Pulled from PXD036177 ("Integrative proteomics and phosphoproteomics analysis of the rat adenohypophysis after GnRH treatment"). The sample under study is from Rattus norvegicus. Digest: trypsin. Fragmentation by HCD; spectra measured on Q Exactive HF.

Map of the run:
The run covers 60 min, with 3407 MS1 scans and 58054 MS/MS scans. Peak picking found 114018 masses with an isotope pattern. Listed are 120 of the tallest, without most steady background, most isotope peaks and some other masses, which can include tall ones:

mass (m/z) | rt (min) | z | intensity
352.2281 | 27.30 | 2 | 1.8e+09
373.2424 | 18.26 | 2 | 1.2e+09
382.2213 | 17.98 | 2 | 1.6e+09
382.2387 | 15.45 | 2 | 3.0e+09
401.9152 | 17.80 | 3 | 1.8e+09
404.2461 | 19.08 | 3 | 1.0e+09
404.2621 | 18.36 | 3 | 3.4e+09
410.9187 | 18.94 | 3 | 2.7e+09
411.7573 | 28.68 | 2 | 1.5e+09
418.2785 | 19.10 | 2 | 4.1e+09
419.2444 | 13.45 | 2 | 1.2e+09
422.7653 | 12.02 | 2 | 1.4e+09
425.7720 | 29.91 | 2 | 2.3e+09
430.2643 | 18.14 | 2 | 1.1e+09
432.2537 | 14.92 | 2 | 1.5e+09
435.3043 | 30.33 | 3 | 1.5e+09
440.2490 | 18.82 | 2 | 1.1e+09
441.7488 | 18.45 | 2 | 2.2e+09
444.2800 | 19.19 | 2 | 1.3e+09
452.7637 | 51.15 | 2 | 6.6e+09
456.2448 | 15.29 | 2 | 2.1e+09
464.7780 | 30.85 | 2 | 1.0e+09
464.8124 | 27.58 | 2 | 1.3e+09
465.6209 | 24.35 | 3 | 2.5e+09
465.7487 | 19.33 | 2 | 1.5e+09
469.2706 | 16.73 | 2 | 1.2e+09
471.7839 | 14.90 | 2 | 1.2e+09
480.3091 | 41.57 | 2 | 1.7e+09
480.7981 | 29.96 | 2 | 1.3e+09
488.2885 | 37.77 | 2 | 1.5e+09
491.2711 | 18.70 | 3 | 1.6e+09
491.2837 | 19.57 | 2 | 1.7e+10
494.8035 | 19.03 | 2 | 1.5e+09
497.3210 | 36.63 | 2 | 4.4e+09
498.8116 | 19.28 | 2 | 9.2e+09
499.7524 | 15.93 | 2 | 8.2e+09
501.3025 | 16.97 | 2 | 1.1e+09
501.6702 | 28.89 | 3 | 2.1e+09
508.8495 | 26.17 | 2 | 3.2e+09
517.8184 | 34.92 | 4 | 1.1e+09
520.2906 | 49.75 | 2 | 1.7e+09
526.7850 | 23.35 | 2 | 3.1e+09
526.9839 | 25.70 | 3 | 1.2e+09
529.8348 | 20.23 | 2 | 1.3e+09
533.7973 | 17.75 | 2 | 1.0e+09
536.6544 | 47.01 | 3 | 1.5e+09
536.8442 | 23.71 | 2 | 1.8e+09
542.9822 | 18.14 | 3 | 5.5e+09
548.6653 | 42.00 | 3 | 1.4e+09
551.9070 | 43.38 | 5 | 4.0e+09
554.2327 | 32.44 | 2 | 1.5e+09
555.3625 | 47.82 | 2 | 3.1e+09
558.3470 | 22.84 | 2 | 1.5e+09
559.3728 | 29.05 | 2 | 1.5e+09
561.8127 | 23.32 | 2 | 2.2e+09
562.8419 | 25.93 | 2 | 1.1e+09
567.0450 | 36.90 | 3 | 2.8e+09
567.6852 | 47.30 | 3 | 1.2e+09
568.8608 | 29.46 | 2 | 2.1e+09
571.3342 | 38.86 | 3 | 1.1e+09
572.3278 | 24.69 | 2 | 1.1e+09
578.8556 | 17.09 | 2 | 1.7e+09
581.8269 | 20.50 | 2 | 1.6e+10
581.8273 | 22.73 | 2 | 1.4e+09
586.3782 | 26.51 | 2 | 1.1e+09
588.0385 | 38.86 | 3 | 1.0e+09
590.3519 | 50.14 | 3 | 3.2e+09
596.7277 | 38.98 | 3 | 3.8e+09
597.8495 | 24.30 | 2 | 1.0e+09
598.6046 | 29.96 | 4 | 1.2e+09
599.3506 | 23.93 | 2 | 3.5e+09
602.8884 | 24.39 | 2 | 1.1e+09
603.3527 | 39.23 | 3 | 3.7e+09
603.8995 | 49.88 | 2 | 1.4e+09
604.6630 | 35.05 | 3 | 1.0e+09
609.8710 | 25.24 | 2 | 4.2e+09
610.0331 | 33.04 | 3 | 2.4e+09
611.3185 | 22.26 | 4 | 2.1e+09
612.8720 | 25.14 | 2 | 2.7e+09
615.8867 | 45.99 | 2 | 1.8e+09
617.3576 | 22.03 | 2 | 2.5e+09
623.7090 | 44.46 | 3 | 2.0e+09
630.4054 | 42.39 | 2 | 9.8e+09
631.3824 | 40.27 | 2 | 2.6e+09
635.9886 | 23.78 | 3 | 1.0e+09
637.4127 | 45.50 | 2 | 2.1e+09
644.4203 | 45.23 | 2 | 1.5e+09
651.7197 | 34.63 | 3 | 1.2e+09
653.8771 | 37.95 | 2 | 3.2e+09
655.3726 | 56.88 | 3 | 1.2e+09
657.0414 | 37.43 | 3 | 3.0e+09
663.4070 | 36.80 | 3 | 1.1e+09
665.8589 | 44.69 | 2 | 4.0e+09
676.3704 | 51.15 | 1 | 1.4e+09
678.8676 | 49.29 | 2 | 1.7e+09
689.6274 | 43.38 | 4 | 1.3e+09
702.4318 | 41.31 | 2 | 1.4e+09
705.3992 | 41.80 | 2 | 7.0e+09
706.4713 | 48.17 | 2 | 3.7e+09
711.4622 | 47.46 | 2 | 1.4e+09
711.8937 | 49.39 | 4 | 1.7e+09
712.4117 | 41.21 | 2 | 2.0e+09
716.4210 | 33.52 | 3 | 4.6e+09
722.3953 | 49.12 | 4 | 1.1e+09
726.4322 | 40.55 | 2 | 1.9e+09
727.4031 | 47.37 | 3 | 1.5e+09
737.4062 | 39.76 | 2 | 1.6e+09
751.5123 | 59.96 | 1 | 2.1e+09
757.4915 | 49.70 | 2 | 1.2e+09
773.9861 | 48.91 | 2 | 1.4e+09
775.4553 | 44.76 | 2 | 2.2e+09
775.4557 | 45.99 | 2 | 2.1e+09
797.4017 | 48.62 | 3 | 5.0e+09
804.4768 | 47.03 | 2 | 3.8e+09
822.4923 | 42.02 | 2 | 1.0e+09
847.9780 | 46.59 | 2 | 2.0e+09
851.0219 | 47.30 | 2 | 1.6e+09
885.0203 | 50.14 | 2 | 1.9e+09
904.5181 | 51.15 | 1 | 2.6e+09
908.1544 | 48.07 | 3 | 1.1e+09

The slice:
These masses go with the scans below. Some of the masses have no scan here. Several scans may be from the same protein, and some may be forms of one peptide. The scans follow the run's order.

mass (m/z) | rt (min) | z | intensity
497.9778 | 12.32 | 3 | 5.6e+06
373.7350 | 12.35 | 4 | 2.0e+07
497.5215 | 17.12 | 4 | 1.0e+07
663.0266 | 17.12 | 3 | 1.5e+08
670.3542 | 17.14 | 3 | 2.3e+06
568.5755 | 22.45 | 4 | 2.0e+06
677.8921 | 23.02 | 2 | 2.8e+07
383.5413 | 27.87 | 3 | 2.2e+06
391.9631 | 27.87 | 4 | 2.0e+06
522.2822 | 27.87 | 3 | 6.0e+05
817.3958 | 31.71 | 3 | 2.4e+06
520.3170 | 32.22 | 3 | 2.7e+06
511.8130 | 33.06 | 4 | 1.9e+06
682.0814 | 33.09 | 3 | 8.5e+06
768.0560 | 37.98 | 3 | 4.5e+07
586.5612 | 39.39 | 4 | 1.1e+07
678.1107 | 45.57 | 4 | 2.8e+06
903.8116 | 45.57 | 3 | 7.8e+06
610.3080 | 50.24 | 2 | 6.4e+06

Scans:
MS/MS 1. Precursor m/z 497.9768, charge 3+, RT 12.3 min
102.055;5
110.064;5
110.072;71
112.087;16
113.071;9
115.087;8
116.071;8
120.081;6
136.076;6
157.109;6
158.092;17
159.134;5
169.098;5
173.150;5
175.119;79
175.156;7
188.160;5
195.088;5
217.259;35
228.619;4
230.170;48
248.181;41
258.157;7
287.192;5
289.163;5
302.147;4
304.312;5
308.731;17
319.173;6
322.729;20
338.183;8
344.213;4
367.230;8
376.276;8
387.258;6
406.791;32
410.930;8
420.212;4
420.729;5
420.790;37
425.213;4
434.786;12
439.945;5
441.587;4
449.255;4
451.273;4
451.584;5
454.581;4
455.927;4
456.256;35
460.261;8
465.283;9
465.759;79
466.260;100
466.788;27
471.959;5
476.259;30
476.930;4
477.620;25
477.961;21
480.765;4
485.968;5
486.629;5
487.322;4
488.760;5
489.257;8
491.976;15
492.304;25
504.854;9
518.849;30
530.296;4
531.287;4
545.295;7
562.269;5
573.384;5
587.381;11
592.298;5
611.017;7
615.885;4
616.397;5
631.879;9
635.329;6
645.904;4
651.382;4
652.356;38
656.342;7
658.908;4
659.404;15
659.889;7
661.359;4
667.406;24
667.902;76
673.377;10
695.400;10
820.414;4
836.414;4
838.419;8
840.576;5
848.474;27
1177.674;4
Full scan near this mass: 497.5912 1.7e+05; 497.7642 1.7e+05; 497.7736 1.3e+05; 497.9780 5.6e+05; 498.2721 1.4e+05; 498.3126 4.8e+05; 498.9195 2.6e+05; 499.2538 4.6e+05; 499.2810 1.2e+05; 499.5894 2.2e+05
Identified fragments: y1+ = 175.119 | y3+ = 319.173 | y4++ = 228.619 | y6+ = 652.356 | y8+ = 848.474 | b1+ = 287.192 | b2++ = 322.729 | b4+ = 840.576 | b4++ = 420.790 | b6++ = 518.849 | b7++ = 587.381 | b8++ = 615.885 | b9++ = 659.404 | y1-H2O+ = 157.109 | y1-NH3+ = 158.092 | y3-NH3+ = 302.147 | y6-NH3+ = 635.329 | parent-H2O+++ = 491.976 | parent-NH3+++ = 492.304 | imm(H) = 110.072 | imm(R-NH3) = 112.087 | tag ion = 230.170
Assignment: (tmt)-GK(tmt)PVPVHGSR, 99%
From: 2',3'-cyclic-nucleotide 3'-phosphodiesterase (Cnp, P13233)

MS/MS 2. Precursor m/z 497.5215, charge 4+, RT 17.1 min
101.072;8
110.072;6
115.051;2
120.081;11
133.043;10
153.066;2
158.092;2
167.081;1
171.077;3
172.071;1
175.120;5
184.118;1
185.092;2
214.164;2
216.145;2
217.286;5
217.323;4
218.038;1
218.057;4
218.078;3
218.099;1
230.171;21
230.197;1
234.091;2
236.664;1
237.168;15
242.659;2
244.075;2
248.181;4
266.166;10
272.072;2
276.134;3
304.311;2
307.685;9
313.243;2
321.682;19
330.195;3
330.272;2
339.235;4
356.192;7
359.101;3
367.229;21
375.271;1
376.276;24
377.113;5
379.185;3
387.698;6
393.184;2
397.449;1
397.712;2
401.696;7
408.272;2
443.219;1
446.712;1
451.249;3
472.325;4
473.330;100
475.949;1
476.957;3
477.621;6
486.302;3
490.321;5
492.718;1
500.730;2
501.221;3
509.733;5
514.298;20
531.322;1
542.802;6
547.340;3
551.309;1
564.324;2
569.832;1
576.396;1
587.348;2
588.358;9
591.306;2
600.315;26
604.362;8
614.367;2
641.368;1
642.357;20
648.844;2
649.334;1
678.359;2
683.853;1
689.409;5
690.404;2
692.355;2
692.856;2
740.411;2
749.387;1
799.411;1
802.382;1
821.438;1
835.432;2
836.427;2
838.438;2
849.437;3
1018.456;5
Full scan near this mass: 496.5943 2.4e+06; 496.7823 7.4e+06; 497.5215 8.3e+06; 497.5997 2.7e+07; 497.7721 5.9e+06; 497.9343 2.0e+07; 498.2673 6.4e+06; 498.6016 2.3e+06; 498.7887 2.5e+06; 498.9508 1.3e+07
Identified fragments: y1+ = 376.276 | y2+ = 490.321 | y3+ = 547.340 | y4+ = 604.362 | b8++ = 542.802 | b9++ = 600.315 | b10++ = 648.844 | b11++ = 692.355 | b13++ = 749.387 | b9-H2O++ = 591.306 | b11-NH3++ = 683.853 | tag ion = 230.171 | b11++ M+1 = 692.856
Assignment: (tmt)-ITRPGNTDDPSGGNK(tmt), 90%
From: Heterogeneous nuclear ribonucleoprotein L-like (Hnrnpll, A0ABK0M262)
Apparently also in the isolation window: (tmt)-HFQC(cam)TDPK(tmt), charge 3, m/z 497.60; its peaks: y2+ = 473.330 | b2+ = 514.298 | y3+ = 588.358 | b3+ = 642.357 | b4+ = 802.382 | y5+ = 849.437 | b6+ = 1018.456

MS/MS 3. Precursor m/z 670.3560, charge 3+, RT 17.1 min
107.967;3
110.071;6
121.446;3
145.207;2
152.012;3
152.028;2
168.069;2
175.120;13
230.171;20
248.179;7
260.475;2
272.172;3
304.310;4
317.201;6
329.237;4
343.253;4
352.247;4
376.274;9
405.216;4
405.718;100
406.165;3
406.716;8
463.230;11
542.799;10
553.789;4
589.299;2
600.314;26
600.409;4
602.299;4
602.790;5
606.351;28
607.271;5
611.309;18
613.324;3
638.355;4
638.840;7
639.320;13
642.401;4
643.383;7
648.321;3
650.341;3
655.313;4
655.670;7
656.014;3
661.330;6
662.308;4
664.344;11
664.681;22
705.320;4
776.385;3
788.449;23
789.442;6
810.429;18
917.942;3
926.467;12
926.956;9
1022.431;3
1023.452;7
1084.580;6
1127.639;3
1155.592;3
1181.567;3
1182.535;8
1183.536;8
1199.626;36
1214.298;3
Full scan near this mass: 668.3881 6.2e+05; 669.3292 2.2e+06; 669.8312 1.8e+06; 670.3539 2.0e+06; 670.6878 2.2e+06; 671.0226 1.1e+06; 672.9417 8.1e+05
Identified fragments: nothing assigned
Assignment: unknown

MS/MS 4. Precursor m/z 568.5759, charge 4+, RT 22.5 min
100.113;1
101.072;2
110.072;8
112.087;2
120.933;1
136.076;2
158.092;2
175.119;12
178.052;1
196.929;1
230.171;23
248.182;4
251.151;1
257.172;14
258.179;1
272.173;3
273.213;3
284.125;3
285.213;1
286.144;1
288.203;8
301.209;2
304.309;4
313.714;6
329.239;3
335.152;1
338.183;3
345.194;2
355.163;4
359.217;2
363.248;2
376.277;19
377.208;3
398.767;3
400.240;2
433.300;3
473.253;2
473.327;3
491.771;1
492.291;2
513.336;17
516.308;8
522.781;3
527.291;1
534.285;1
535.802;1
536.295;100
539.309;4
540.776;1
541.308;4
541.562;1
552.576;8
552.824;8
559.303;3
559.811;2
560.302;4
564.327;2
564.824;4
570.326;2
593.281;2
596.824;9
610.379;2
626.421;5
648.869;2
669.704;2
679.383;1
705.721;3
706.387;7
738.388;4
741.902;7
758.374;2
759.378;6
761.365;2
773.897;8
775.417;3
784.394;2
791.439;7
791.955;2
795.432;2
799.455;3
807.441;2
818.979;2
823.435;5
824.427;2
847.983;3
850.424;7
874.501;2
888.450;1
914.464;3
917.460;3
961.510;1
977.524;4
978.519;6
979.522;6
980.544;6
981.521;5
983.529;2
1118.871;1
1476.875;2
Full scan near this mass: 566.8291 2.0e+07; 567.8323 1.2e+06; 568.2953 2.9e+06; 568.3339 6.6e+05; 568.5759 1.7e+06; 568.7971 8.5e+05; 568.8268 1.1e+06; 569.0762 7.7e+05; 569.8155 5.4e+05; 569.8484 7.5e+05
Identified fragments: y1+ = 376.277 | y2+ = 513.336 | y2++ = 257.172 | y3+ = 626.421 | y3++ = 313.714 | y4++ = 363.248 | y5++ = 398.767 | b1+ = 359.217 | b3+ = 593.281 | b7++ = 596.824 | b10++ = 738.388 | b11++ = 773.897 | b12++ = 823.435 | parent-CH4SO++++ = 552.576 | internal PAN(deam) = 284.125 | internal PAN(deam)A = 355.163 | imm(H) = 110.072 | tag ion = 230.171 | parent-CH4SO++++ M+1 = 552.824
Assignment: (tmt)-ESM(ox)AGNK(tmt)PAN(deam)AVLHK(tmt), 90%
From: Chromodomain-helicase-DNA-binding protein 4 (Chd4, E9PU01)

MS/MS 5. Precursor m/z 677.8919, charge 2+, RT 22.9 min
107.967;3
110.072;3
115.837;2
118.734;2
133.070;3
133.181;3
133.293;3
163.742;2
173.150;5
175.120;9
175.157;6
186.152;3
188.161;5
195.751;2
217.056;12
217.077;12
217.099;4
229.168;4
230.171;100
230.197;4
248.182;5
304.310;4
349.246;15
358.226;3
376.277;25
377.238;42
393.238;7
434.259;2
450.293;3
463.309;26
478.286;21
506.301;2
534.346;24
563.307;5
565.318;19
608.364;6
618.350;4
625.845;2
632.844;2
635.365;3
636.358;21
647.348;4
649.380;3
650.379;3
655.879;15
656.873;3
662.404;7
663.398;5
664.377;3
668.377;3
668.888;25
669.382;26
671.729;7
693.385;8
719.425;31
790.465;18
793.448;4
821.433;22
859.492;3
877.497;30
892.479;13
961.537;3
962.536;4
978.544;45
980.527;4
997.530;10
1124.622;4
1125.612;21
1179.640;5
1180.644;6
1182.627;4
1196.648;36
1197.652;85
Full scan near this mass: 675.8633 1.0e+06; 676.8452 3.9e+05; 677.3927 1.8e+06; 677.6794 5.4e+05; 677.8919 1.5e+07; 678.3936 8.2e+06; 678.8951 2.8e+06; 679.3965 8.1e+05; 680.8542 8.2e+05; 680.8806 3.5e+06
Identified fragments: y1+ = 376.277 | y2+ = 463.309 | y3+ = 534.346 | y4+ = 662.404 | y5+ = 719.425 | y6+ = 790.465 | y7+ = 877.497 | y8+ = 978.544 | b1+ = 377.238 | b2+ = 478.286 | b3+ = 565.318 | b4+ = 636.358 | b5+ = 693.385 | b6+ = 821.433 | b7+ = 892.479 | y7-H2O+ = 859.492 | b4-H2O+ = 618.350 | a1+ = 349.246 | a2+ = 450.293 | a4+ = 608.364 | a6+ = 793.448 | parent-H2O++ = 668.888 | parent-NH3++ = 669.382 | tag ion = 230.171
Assignment: (tmt)-FTSAGQASK(tmt), 99%
From: Heterogeneous nuclear ribonucleoprotein L-like (Hnrnpll, A0ABK0M262)

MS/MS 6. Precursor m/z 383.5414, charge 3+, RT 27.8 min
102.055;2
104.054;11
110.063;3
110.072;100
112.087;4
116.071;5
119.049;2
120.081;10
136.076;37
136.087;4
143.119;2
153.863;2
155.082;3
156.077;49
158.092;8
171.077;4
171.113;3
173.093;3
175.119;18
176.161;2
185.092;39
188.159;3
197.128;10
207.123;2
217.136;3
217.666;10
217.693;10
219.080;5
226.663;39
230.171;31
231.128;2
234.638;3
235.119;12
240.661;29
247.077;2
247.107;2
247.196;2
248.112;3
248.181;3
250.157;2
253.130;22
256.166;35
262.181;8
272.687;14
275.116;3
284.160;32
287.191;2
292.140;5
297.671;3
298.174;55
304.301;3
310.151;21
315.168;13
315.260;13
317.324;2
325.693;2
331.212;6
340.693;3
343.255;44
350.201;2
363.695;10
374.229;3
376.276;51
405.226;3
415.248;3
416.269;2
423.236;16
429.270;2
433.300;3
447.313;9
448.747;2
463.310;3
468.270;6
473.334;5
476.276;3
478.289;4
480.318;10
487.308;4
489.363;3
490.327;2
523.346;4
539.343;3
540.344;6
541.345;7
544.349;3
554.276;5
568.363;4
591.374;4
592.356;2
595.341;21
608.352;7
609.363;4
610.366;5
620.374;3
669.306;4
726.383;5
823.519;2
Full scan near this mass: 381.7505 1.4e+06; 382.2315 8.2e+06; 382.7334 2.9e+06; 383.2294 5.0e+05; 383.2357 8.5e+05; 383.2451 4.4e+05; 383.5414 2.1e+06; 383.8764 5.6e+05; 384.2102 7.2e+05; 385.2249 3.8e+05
Identified fragments: y1+ = 156.077 | y2+ = 253.130 | y3+ = 310.151 | y4+ = 423.236 | y5+ = 554.276 | y6+ = 669.306 | b1+ = 343.255 | b2+ = 480.318 | b2++ = 240.661 | b3+ = 595.341 | b3++ = 298.174 | b4+ = 726.383 | b4++ = 363.695 | b6++ = 448.747 | y2-H2O+ = 235.119 | y3-H2O+ = 292.140 | y4-H2O+ = 405.226 | a1+ = 315.260 | internal LG-CO = 143.119 | internal GP = 155.082 | internal LG = 171.113 | internal DM-CO = 219.080 | internal DM = 247.077 | imm(M) = 104.054 | imm(H) = 110.072 | tag ion = 230.171
Assignment: (tmt)-LHDMLGPH, 99%
From: Chromodomain-helicase-DNA-binding protein 4 (Chd4, E9PU01)

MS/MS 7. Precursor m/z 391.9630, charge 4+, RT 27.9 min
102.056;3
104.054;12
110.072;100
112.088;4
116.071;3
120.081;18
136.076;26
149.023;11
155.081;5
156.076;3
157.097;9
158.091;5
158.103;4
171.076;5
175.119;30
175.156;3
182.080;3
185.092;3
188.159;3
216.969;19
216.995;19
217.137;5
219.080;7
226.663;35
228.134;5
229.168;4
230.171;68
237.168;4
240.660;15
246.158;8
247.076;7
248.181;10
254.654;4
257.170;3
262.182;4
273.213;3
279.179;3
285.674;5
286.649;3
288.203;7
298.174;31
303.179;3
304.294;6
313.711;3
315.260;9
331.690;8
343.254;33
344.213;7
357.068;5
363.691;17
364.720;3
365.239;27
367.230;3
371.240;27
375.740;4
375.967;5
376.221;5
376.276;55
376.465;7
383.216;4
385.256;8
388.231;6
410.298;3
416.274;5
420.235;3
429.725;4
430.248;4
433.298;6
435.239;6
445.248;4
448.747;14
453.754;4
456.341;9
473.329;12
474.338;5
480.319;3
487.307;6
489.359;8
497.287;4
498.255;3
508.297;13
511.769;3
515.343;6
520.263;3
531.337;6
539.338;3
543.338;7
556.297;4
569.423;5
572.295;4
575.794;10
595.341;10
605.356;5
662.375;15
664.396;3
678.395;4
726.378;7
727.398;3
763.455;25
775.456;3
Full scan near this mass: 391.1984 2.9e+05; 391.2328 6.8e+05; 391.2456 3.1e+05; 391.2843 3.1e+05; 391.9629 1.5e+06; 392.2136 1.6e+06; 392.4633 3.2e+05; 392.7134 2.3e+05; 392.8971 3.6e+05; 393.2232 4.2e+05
Relative to scan 6, this peptide measures about 416.22 Da heavier. The two peak together, so the shorter may have broken off the longer in the ion source. Shared peaks include scan 6's b1+, b2+, b2++, b3+, b3++, b4+, b4++ and b6++. Moved by the same mass: scan 6's y1+ to 572.295 (y4+ here).
Identified fragments: y1+ = 175.119 | y2+ = 288.203 | y3+ = 435.239 | y4+ = 572.295 | y4++ = 286.649 | b1+ = 343.254 | b2+ = 480.319 | b2++ = 240.660 | b3+ = 595.341 | b3++ = 298.174 | b4+ = 726.378 | b4++ = 363.691 | b5++ = 420.235 | b6++ = 448.747 | y1-NH3+ = 158.091 | y3-CH4SO+ = 371.240 | y4-CH4SO+ = 508.297 | y4-CH4SO++ = 254.654 | y5-CH4SO+ = 605.356 | y6-CH4SO+ = 662.375 | y7-CH4SO+ = 775.456 | a1+ = 315.260 | imm(M) = 104.054 | imm(H) = 110.072 | imm(R-NH3) = 112.088 | tag ion = 230.171
Assignment: (tmt)-LHDMLGPHM(ox)LR, 99%
From: Chromodomain-helicase-DNA-binding protein 4 (Chd4, E9PU01)

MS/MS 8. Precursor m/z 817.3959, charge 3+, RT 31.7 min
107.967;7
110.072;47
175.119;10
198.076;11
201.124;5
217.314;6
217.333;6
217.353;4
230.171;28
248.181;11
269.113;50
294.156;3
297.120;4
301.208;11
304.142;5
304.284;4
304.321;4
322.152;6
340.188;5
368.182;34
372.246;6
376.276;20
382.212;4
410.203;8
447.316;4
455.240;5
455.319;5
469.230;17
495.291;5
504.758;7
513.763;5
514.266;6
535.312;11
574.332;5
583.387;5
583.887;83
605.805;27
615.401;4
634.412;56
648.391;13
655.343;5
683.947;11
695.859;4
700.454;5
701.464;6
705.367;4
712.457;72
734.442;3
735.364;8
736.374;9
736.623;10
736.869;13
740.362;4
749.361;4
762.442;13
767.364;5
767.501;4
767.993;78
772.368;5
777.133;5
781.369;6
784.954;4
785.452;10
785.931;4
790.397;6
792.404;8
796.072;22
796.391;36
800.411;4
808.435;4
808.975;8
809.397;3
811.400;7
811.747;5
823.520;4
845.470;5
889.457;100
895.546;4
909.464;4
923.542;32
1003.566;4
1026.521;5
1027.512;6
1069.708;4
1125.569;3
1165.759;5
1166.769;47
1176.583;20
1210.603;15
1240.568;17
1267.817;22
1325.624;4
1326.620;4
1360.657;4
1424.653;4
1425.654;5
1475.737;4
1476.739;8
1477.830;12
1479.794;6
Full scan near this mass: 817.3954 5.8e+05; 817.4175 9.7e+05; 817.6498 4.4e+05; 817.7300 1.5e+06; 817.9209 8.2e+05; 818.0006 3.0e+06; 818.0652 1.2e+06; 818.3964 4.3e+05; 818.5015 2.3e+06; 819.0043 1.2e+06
Identified fragments: y1+ = 175.119 | y5+ = 574.332 | y6+ = 705.367 | y7+ = 792.404 | y8+ = 889.457 | y9+ = 1026.521 | y9++ = 513.763 | y11+ = 1210.603 | y11++ = 605.805 | y12+ = 1325.624 | b1+ = 301.208 | b2+ = 372.246 | b3+ = 535.312 | b4+ = 648.391 | b5+ = 762.442 | b6+ = 909.464 | b9+ = 1240.568 | b11+ = 1424.653 | b12++ = 781.369 | y9-H2O++ = 504.758 | b6-CH4SO+ = 845.470 | b9-CH4SO+ = 1176.583 | b11-CH4SO+ = 1360.657 | b12-H2O++ = 772.368 | a5+ = 734.442 | parent-H2O+++ = 811.400 | internal PSH-H2O = 304.142 | internal PSH = 322.152 | imm(H) = 110.072 | tag ion = 230.171 | y9++ M+1 = 514.266 | y12+ M+1 = 1326.620 | b11+ M+1 = 1425.654
Assignment: (tmt)-AAYLNM(ox)SEDPSHPSMALNTR, 99%
From: Chromodomain-helicase-DNA-binding protein 4 (Chd4, E9PU01)

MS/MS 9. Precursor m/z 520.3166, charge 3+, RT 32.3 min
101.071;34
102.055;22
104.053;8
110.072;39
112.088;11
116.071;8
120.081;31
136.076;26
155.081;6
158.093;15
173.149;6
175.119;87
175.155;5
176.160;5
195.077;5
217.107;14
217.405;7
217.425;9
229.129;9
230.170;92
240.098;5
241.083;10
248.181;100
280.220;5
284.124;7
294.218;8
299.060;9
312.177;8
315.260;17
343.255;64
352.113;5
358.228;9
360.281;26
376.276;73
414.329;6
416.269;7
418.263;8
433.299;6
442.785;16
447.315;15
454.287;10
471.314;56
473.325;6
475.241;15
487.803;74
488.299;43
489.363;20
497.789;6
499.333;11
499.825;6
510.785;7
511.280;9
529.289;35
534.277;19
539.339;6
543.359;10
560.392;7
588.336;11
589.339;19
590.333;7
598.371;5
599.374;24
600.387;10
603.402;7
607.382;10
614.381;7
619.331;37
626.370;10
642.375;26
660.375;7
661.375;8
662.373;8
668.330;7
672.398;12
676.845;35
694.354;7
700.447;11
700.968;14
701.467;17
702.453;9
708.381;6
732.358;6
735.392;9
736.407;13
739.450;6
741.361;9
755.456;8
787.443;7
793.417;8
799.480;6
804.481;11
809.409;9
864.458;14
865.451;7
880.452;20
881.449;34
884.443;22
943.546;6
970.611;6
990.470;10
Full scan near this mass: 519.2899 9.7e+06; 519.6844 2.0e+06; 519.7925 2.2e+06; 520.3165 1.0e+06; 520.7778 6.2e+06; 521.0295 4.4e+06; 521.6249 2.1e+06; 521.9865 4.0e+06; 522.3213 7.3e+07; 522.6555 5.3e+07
Identified fragments: y1+ = 376.276 | y2+ = 489.363 | y3+ = 603.402 | y5+ = 804.481 | b3+ = 529.289 | b4+ = 642.375 | b5+ = 755.456 | y5-NH3+ = 787.443 | b3-H2O+ = 511.280 | a4+ = 614.381 | imm(Q) = 101.071 | tag ion = 230.170
Assignment: (tmt)-GNQLISNNIK(tmt), 75%
From: Chloride channel protein (Clcn6, A6IU39), if the peptide is right

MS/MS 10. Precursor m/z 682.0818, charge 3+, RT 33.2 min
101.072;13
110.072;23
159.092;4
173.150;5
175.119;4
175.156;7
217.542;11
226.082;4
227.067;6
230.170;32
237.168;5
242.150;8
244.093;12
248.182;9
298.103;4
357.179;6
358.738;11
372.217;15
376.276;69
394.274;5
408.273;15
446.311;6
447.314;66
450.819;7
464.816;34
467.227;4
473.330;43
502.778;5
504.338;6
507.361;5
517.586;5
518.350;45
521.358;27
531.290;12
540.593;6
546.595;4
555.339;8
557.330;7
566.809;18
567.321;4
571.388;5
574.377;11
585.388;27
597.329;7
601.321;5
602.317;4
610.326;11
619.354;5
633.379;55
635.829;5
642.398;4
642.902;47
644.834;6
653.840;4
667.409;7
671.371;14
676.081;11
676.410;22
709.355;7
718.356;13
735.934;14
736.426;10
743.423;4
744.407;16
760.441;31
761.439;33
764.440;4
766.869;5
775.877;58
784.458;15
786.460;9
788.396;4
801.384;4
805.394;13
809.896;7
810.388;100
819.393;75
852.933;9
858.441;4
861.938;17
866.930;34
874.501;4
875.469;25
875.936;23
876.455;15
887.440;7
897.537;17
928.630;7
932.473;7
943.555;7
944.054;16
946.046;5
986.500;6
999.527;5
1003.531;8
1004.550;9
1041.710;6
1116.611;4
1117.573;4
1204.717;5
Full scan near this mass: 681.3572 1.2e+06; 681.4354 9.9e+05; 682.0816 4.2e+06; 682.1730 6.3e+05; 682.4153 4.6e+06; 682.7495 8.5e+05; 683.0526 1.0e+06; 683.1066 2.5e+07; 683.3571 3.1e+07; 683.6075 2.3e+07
Identified fragments: y1+ = 376.276 | y2+ = 473.330 | y2++ = 237.168 | y3+ = 574.377 | y5+ = 760.441 | y6+ = 875.469 | y7+ = 1003.531 | y8+ = 1116.611 | b2++ = 358.738 | b3++ = 408.273 | b4+ = 928.630 | b4++ = 464.816 | b5+ = 1041.710 | b5++ = 521.358 | b6++ = 585.388 | b7++ = 642.902 | b9++ = 735.934 | b10++ = 786.460 | y6-NH3+ = 858.441 | y7-NH3+ = 986.500 | parent-H2O+++ = 676.081 | parent-NH3+++ = 676.410 | internal LQN(deam) = 357.179 | imm(Q) = 101.072 | tag ion = 230.170
Assignment: (tmt)-K(tmt)EVLLQN(deam)GETPK(tmt), 99%
From: Chromodomain-helicase-DNA-binding protein 4 (Chd4, E9PU01)

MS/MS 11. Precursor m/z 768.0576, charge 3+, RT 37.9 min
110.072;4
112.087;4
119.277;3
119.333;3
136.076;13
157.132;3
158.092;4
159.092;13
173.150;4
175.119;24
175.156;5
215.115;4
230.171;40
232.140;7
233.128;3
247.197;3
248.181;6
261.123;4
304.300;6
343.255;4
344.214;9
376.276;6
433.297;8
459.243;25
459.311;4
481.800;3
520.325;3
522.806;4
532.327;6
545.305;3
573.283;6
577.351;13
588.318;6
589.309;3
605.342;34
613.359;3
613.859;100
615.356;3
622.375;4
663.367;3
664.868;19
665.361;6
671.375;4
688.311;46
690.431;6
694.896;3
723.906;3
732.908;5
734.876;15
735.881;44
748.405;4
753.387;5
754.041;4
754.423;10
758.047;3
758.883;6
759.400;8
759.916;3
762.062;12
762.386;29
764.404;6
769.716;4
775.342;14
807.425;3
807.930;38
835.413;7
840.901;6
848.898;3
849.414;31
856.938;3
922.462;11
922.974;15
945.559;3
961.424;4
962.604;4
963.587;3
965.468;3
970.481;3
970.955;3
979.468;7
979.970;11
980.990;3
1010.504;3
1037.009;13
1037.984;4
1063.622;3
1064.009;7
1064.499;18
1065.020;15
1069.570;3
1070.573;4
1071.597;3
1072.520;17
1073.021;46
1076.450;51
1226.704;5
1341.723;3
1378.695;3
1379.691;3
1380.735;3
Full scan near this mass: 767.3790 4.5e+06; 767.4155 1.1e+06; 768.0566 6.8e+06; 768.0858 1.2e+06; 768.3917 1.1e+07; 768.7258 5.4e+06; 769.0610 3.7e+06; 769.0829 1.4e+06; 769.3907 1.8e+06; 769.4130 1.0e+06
Identified fragments: y1+ = 175.119 | y2+ = 232.140 | y5+ = 605.342 | y6+ = 962.604 | y6++ = 481.800 | y7++ = 532.327 | y8+ = 1226.704 | y8++ = 613.859 | y9+ = 1341.723 | y9++ = 671.375 | y10++ = 764.404 | y11++ = 807.930 | y13++ = 922.462 | y14++ = 979.970 | b1+ = 344.214 | b2+ = 459.243 | b3+ = 573.283 | b4+ = 688.311 | b5+ = 775.342 | b6+ = 961.424 | b7+ = 1076.450 | b10++ = 849.414 | b12++ = 979.468 | y1-NH3+ = 158.092 | y2-NH3+ = 215.115 | y5-NH3+ = 588.318 | y12-NH3++ = 856.938 | b10-NH3++ = 840.901 | b12-NH3++ = 970.955 | parent-NH3+++ = 762.386 | internal PY-CO = 233.128 | internal PY = 261.123 | internal TK(tmt) = 459.311 | internal YTK(tmt) = 622.375 | imm(R-NH3) = 112.087 | imm(Y) = 136.076 | imm(W) = 159.092 | tag ion = 230.171
Assignment: (tmt)-NDNDSWDYTK(tmt)PYLGR, 99%
From: Heterogeneous nuclear ribonucleoprotein L-like (Hnrnpll, A0ABK0M262)

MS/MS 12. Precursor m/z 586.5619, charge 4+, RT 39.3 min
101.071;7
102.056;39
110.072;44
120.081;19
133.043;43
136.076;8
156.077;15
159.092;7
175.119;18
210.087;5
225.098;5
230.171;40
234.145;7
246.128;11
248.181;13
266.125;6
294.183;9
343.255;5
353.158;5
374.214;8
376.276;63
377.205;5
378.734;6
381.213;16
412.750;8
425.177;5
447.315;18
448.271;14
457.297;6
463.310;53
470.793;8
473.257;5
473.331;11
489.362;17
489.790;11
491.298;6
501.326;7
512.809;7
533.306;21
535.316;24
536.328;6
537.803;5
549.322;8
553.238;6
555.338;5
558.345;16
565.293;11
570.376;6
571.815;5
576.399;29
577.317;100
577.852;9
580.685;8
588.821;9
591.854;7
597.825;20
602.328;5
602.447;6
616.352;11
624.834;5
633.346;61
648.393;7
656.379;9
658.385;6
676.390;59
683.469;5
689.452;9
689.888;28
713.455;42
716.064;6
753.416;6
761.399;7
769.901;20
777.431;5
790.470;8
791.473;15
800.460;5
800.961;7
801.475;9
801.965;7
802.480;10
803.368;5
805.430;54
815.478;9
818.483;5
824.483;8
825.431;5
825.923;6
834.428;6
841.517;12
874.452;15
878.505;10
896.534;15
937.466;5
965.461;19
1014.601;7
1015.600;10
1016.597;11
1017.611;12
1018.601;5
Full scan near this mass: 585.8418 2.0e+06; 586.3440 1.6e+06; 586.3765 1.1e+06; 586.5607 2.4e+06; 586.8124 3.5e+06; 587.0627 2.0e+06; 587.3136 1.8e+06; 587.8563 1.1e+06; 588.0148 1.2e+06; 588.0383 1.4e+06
Identified fragments: y1+ = 376.276 | y2+ = 463.310 | y3+ = 576.399 | y4+ = 713.455 | y5+ = 841.517 | y6++ = 489.790 | y7++ = 533.306 | y8++ = 597.825 | y9++ = 633.346 | y10++ = 689.888 | y11++ = 769.901 | y12++ = 834.428 | b2+ = 448.271 | b3+ = 577.317 | b4+ = 676.390 | b5+ = 805.430 | b6+ = 965.461 | y5-NH3+ = 824.483 | y5-NH3++ = 412.750 | y8-H2O++ = 588.821 | y9-NH3++ = 624.834 | y11-NH3++ = 761.399 | y12-H2O++ = 825.431 | y12-NH3++ = 825.923 | b4-H2O+ = 658.385 | a3+ = 549.322 | a4+ = 648.393 | a6+ = 937.466 | internal SH = 225.098 | internal HQ = 266.125 | internal SHQ = 353.158 | internal AESH = 425.177 | imm(Q) = 101.071 | imm(E) = 102.056 | imm(H) = 110.072 | imm(F) = 120.081 | imm(C(cam)) = 133.043 | tag ion = 230.171
Assignment: (tmt)-FAEVEC(cam)LAESHQHLSK(tmt), 99%
From: Chromodomain-helicase-DNA-binding protein 4 (Chd4, E9PU01)

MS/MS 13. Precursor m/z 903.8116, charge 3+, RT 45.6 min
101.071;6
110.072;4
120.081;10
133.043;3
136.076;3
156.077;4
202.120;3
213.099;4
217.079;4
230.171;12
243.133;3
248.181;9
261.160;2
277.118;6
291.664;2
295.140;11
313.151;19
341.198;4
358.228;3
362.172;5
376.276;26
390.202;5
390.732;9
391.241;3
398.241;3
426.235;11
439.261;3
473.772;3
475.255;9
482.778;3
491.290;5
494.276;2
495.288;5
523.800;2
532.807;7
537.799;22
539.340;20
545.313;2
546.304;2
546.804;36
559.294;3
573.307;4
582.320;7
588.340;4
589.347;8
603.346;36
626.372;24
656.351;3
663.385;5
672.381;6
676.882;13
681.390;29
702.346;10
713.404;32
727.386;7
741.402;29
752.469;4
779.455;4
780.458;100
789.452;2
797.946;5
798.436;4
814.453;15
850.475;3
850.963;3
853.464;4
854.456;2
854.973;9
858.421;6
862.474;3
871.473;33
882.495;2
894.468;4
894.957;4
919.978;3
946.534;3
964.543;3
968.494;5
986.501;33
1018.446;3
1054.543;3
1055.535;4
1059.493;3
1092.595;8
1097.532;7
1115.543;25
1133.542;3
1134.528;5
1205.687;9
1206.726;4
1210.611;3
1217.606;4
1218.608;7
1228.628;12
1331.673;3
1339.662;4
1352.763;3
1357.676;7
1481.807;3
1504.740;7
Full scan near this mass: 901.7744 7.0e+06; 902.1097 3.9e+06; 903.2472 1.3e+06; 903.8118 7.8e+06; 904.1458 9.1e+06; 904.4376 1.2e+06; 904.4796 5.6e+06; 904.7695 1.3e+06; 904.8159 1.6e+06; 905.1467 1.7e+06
Identified fragments: y1+ = 376.276 | y2+ = 539.340 | y3+ = 626.372 | y4+ = 713.404 | y5+ = 814.453 | y6+ = 871.473 | y7+ = 986.501 | y8+ = 1115.543 | y9+ = 1228.628 | y10+ = 1357.676 | y11+ = 1504.740 | b1+ = 358.228 | b2+ = 495.288 | b3+ = 582.320 | b3++ = 291.664 | b4+ = 681.390 | b4++ = 341.198 | b5+ = 780.458 | b5++ = 390.732 | b6++ = 439.261 | b7+ = 964.543 | b7++ = 482.778 | b8+ = 1092.595 | b8++ = 546.804 | b9+ = 1205.687 | b9++ = 603.346 | b10+ = 1352.763 | b10++ = 676.882 | b11+ = 1481.807 | b11++ = 741.402 | b12++ = 797.946 | b13++ = 862.474 | b14++ = 919.978 | y6-H2O+ = 853.464 | y7-H2O+ = 968.494 | y8-H2O+ = 1097.532 | y9-H2O+ = 1210.611 | y10-H2O+ = 1339.662 | b4-H2O+ = 663.385 | b7-H2O+ = 946.534 | b7-H2O++ = 473.772 | b8-H2O++ = 537.799 | internal EL = 243.133 | internal IF = 261.160 | internal FE = 277.118 | internal PSQ-H2O = 295.140 | internal PSQ = 313.151 | internal IFE = 390.202 | internal PSQI = 426.235 | internal PSQIF = 573.307 | internal PSQIFE = 702.346 | imm(Q) = 101.071 | imm(H) = 110.072 | imm(F) = 120.081 | imm(Y) = 136.076 | tag ion = 230.171
Assignment: (tmt)-QHSVVPSQIFELEDGTSSYK(tmt), 99%
From: Heterogeneous nuclear ribonucleoprotein L-like (Hnrnpll, A0ABK0M262)

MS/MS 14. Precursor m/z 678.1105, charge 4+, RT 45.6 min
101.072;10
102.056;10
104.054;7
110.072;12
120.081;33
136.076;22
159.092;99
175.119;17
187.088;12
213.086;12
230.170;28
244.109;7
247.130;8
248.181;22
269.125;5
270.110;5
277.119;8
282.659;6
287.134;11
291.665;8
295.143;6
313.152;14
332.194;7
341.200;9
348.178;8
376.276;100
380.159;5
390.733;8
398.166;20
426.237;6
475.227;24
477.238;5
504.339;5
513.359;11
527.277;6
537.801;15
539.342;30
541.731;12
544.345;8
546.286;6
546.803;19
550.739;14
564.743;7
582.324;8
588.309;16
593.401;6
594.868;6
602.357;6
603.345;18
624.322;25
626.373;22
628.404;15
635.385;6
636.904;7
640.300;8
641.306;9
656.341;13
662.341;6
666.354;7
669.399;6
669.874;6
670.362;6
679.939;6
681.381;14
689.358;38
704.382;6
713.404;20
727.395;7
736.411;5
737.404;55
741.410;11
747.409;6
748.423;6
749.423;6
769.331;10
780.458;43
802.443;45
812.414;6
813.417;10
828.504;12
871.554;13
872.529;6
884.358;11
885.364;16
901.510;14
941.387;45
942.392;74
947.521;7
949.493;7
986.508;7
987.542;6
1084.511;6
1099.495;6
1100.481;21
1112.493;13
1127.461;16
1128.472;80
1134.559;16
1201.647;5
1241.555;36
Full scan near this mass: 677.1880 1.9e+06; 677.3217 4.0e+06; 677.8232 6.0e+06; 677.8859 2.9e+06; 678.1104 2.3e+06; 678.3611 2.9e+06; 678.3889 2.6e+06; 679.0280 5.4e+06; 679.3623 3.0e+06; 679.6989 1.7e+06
The same neutral mass as scan 13, in a different charge state and at about the same time. Shared peaks include scan 13's b8++, b9++, b11++, y1+, y2+, y3+, y4+ and y7+.
Identified fragments: y1+ = 376.276 | y2+ = 539.342 | y3+ = 626.373 | y4+ = 713.404 | y7+ = 986.508 | b3+ = 582.324 | b3++ = 291.665 | b4+ = 681.381 | b4++ = 341.200 | b5+ = 780.458 | b5++ = 390.733 | b8++ = 546.803 | b9++ = 603.345 | b11++ = 741.410 | b3-H2O++ = 282.659 | b4-H2O++ = 332.194 | b7-NH3+ = 947.521 | b8-H2O++ = 537.801 | internal PSQ-H2O = 295.143 | internal PSQ = 313.152 | internal PSQI = 426.237 | imm(Q) = 101.072 | imm(E) = 102.056 | imm(H) = 110.072 | imm(F) = 120.081 | imm(Y) = 136.076 | tag ion = 230.170
Assignment: (tmt)-QHSVVPSQIFELEDGTSSYK(tmt), 99%
From: Heterogeneous nuclear ribonucleoprotein L-like (Hnrnpll, A0ABK0M262)

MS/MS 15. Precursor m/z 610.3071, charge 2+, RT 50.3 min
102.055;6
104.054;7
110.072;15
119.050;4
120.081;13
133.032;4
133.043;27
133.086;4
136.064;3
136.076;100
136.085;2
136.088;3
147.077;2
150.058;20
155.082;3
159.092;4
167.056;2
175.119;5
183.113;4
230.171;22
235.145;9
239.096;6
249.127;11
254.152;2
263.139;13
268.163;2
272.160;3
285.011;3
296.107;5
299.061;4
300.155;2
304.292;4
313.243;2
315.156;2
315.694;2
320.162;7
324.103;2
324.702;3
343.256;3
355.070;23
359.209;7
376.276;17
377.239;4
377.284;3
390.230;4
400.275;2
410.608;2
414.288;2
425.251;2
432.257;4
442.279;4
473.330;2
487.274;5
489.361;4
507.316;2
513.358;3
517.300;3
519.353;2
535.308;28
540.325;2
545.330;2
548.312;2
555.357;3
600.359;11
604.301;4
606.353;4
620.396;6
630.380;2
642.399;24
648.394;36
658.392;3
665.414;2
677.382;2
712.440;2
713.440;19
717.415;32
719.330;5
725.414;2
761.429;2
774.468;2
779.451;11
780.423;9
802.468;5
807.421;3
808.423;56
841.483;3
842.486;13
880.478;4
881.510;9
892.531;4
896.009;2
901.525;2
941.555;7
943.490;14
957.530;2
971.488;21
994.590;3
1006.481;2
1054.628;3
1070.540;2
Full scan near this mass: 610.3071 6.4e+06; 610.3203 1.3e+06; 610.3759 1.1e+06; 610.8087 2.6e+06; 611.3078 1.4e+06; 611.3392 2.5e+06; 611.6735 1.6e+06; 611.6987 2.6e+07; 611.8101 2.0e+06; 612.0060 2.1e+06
Identified fragments: y1+ = 150.058 | y2+ = 249.127 | b1+ = 377.239 | b3+ = 535.308 | b4+ = 648.394 | b5+ = 808.423 | b6+ = 971.488 | b3-H2O+ = 517.300 | b4-H2O+ = 630.380 | a3+ = 507.316 | a4+ = 620.396 | a5+ = 780.423 | a6+ = 943.490 | internal GTI-H2O = 254.152 | internal GTI = 272.160 | imm(M) = 104.054 | imm(F) = 120.081 | imm(C(cam)) = 133.043 | imm(Y) = 136.076 | tag ion = 230.171
Assignment: (tmt)-FGTIC(cam)YVM, 99%
From: Heterogeneous nuclear ribonucleoprotein L-like (Hnrnpll, A0ABK0M262)

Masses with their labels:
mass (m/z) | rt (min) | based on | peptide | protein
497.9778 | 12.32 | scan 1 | (tmt)-GK(tmt)PVPVHGSR | Cnp
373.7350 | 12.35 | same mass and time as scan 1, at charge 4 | (tmt)-GK(tmt)PVPVHGSR | Cnp
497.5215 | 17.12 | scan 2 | (tmt)-ITRPGNTDDPSGGNK(tmt) | Hnrnpll
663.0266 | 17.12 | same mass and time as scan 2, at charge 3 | (tmt)-ITRPGNTDDPSGGNK(tmt) | Hnrnpll
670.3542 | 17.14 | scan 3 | unknown | -
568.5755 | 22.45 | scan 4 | (tmt)-ESM(ox)AGNK(tmt)PAN(deam)AVLHK(tmt) | Chd4
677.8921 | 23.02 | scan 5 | (tmt)-FTSAGQASK(tmt) | Hnrnpll
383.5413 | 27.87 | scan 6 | (tmt)-LHDMLGPH | Chd4
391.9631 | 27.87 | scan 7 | (tmt)-LHDMLGPHM(ox)LR | Chd4
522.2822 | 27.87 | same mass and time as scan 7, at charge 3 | (tmt)-LHDMLGPHM(ox)LR | Chd4
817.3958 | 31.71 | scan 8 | (tmt)-AAYLNM(ox)SEDPSHPSMALNTR | Chd4
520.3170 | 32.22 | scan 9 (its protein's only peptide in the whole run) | (tmt)-GNQLISNNIK(tmt) (uncertain) | Clcn6, if the peptide is right (rests on one peptide)
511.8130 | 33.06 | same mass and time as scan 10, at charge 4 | (tmt)-K(tmt)EVLLQN(deam)GETPK(tmt) | Chd4
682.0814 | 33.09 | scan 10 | (tmt)-K(tmt)EVLLQN(deam)GETPK(tmt) | Chd4
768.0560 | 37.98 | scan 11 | (tmt)-NDNDSWDYTK(tmt)PYLGR | Hnrnpll
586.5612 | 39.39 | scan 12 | (tmt)-FAEVEC(cam)LAESHQHLSK(tmt) | Chd4
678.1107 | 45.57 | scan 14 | (tmt)-QHSVVPSQIFELEDGTSSYK(tmt) | Hnrnpll
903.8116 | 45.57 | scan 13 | (tmt)-QHSVVPSQIFELEDGTSSYK(tmt) | Hnrnpll
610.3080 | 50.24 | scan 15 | (tmt)-FGTIC(cam)YVM | Hnrnpll

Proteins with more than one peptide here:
- Scans 2, 5, 11, 13, 14 and 15: 5 peptides of Heterogeneous nuclear ribonucleoprotein L-like (Hnrnpll, A0ABK0M262). These scans cover residues 148-155, 202-216, 301-315, 458-477 and 487-495 of its 591 residues.
- Scans 4, 6, 7, 8, 10 and 12: 6 peptides of Chromodomain-helicase-DNA-binding protein 4 (Chd4, E9PU01). These scans cover residues 946-956, 1686-1697 and 1818-1868 of its 1928 residues.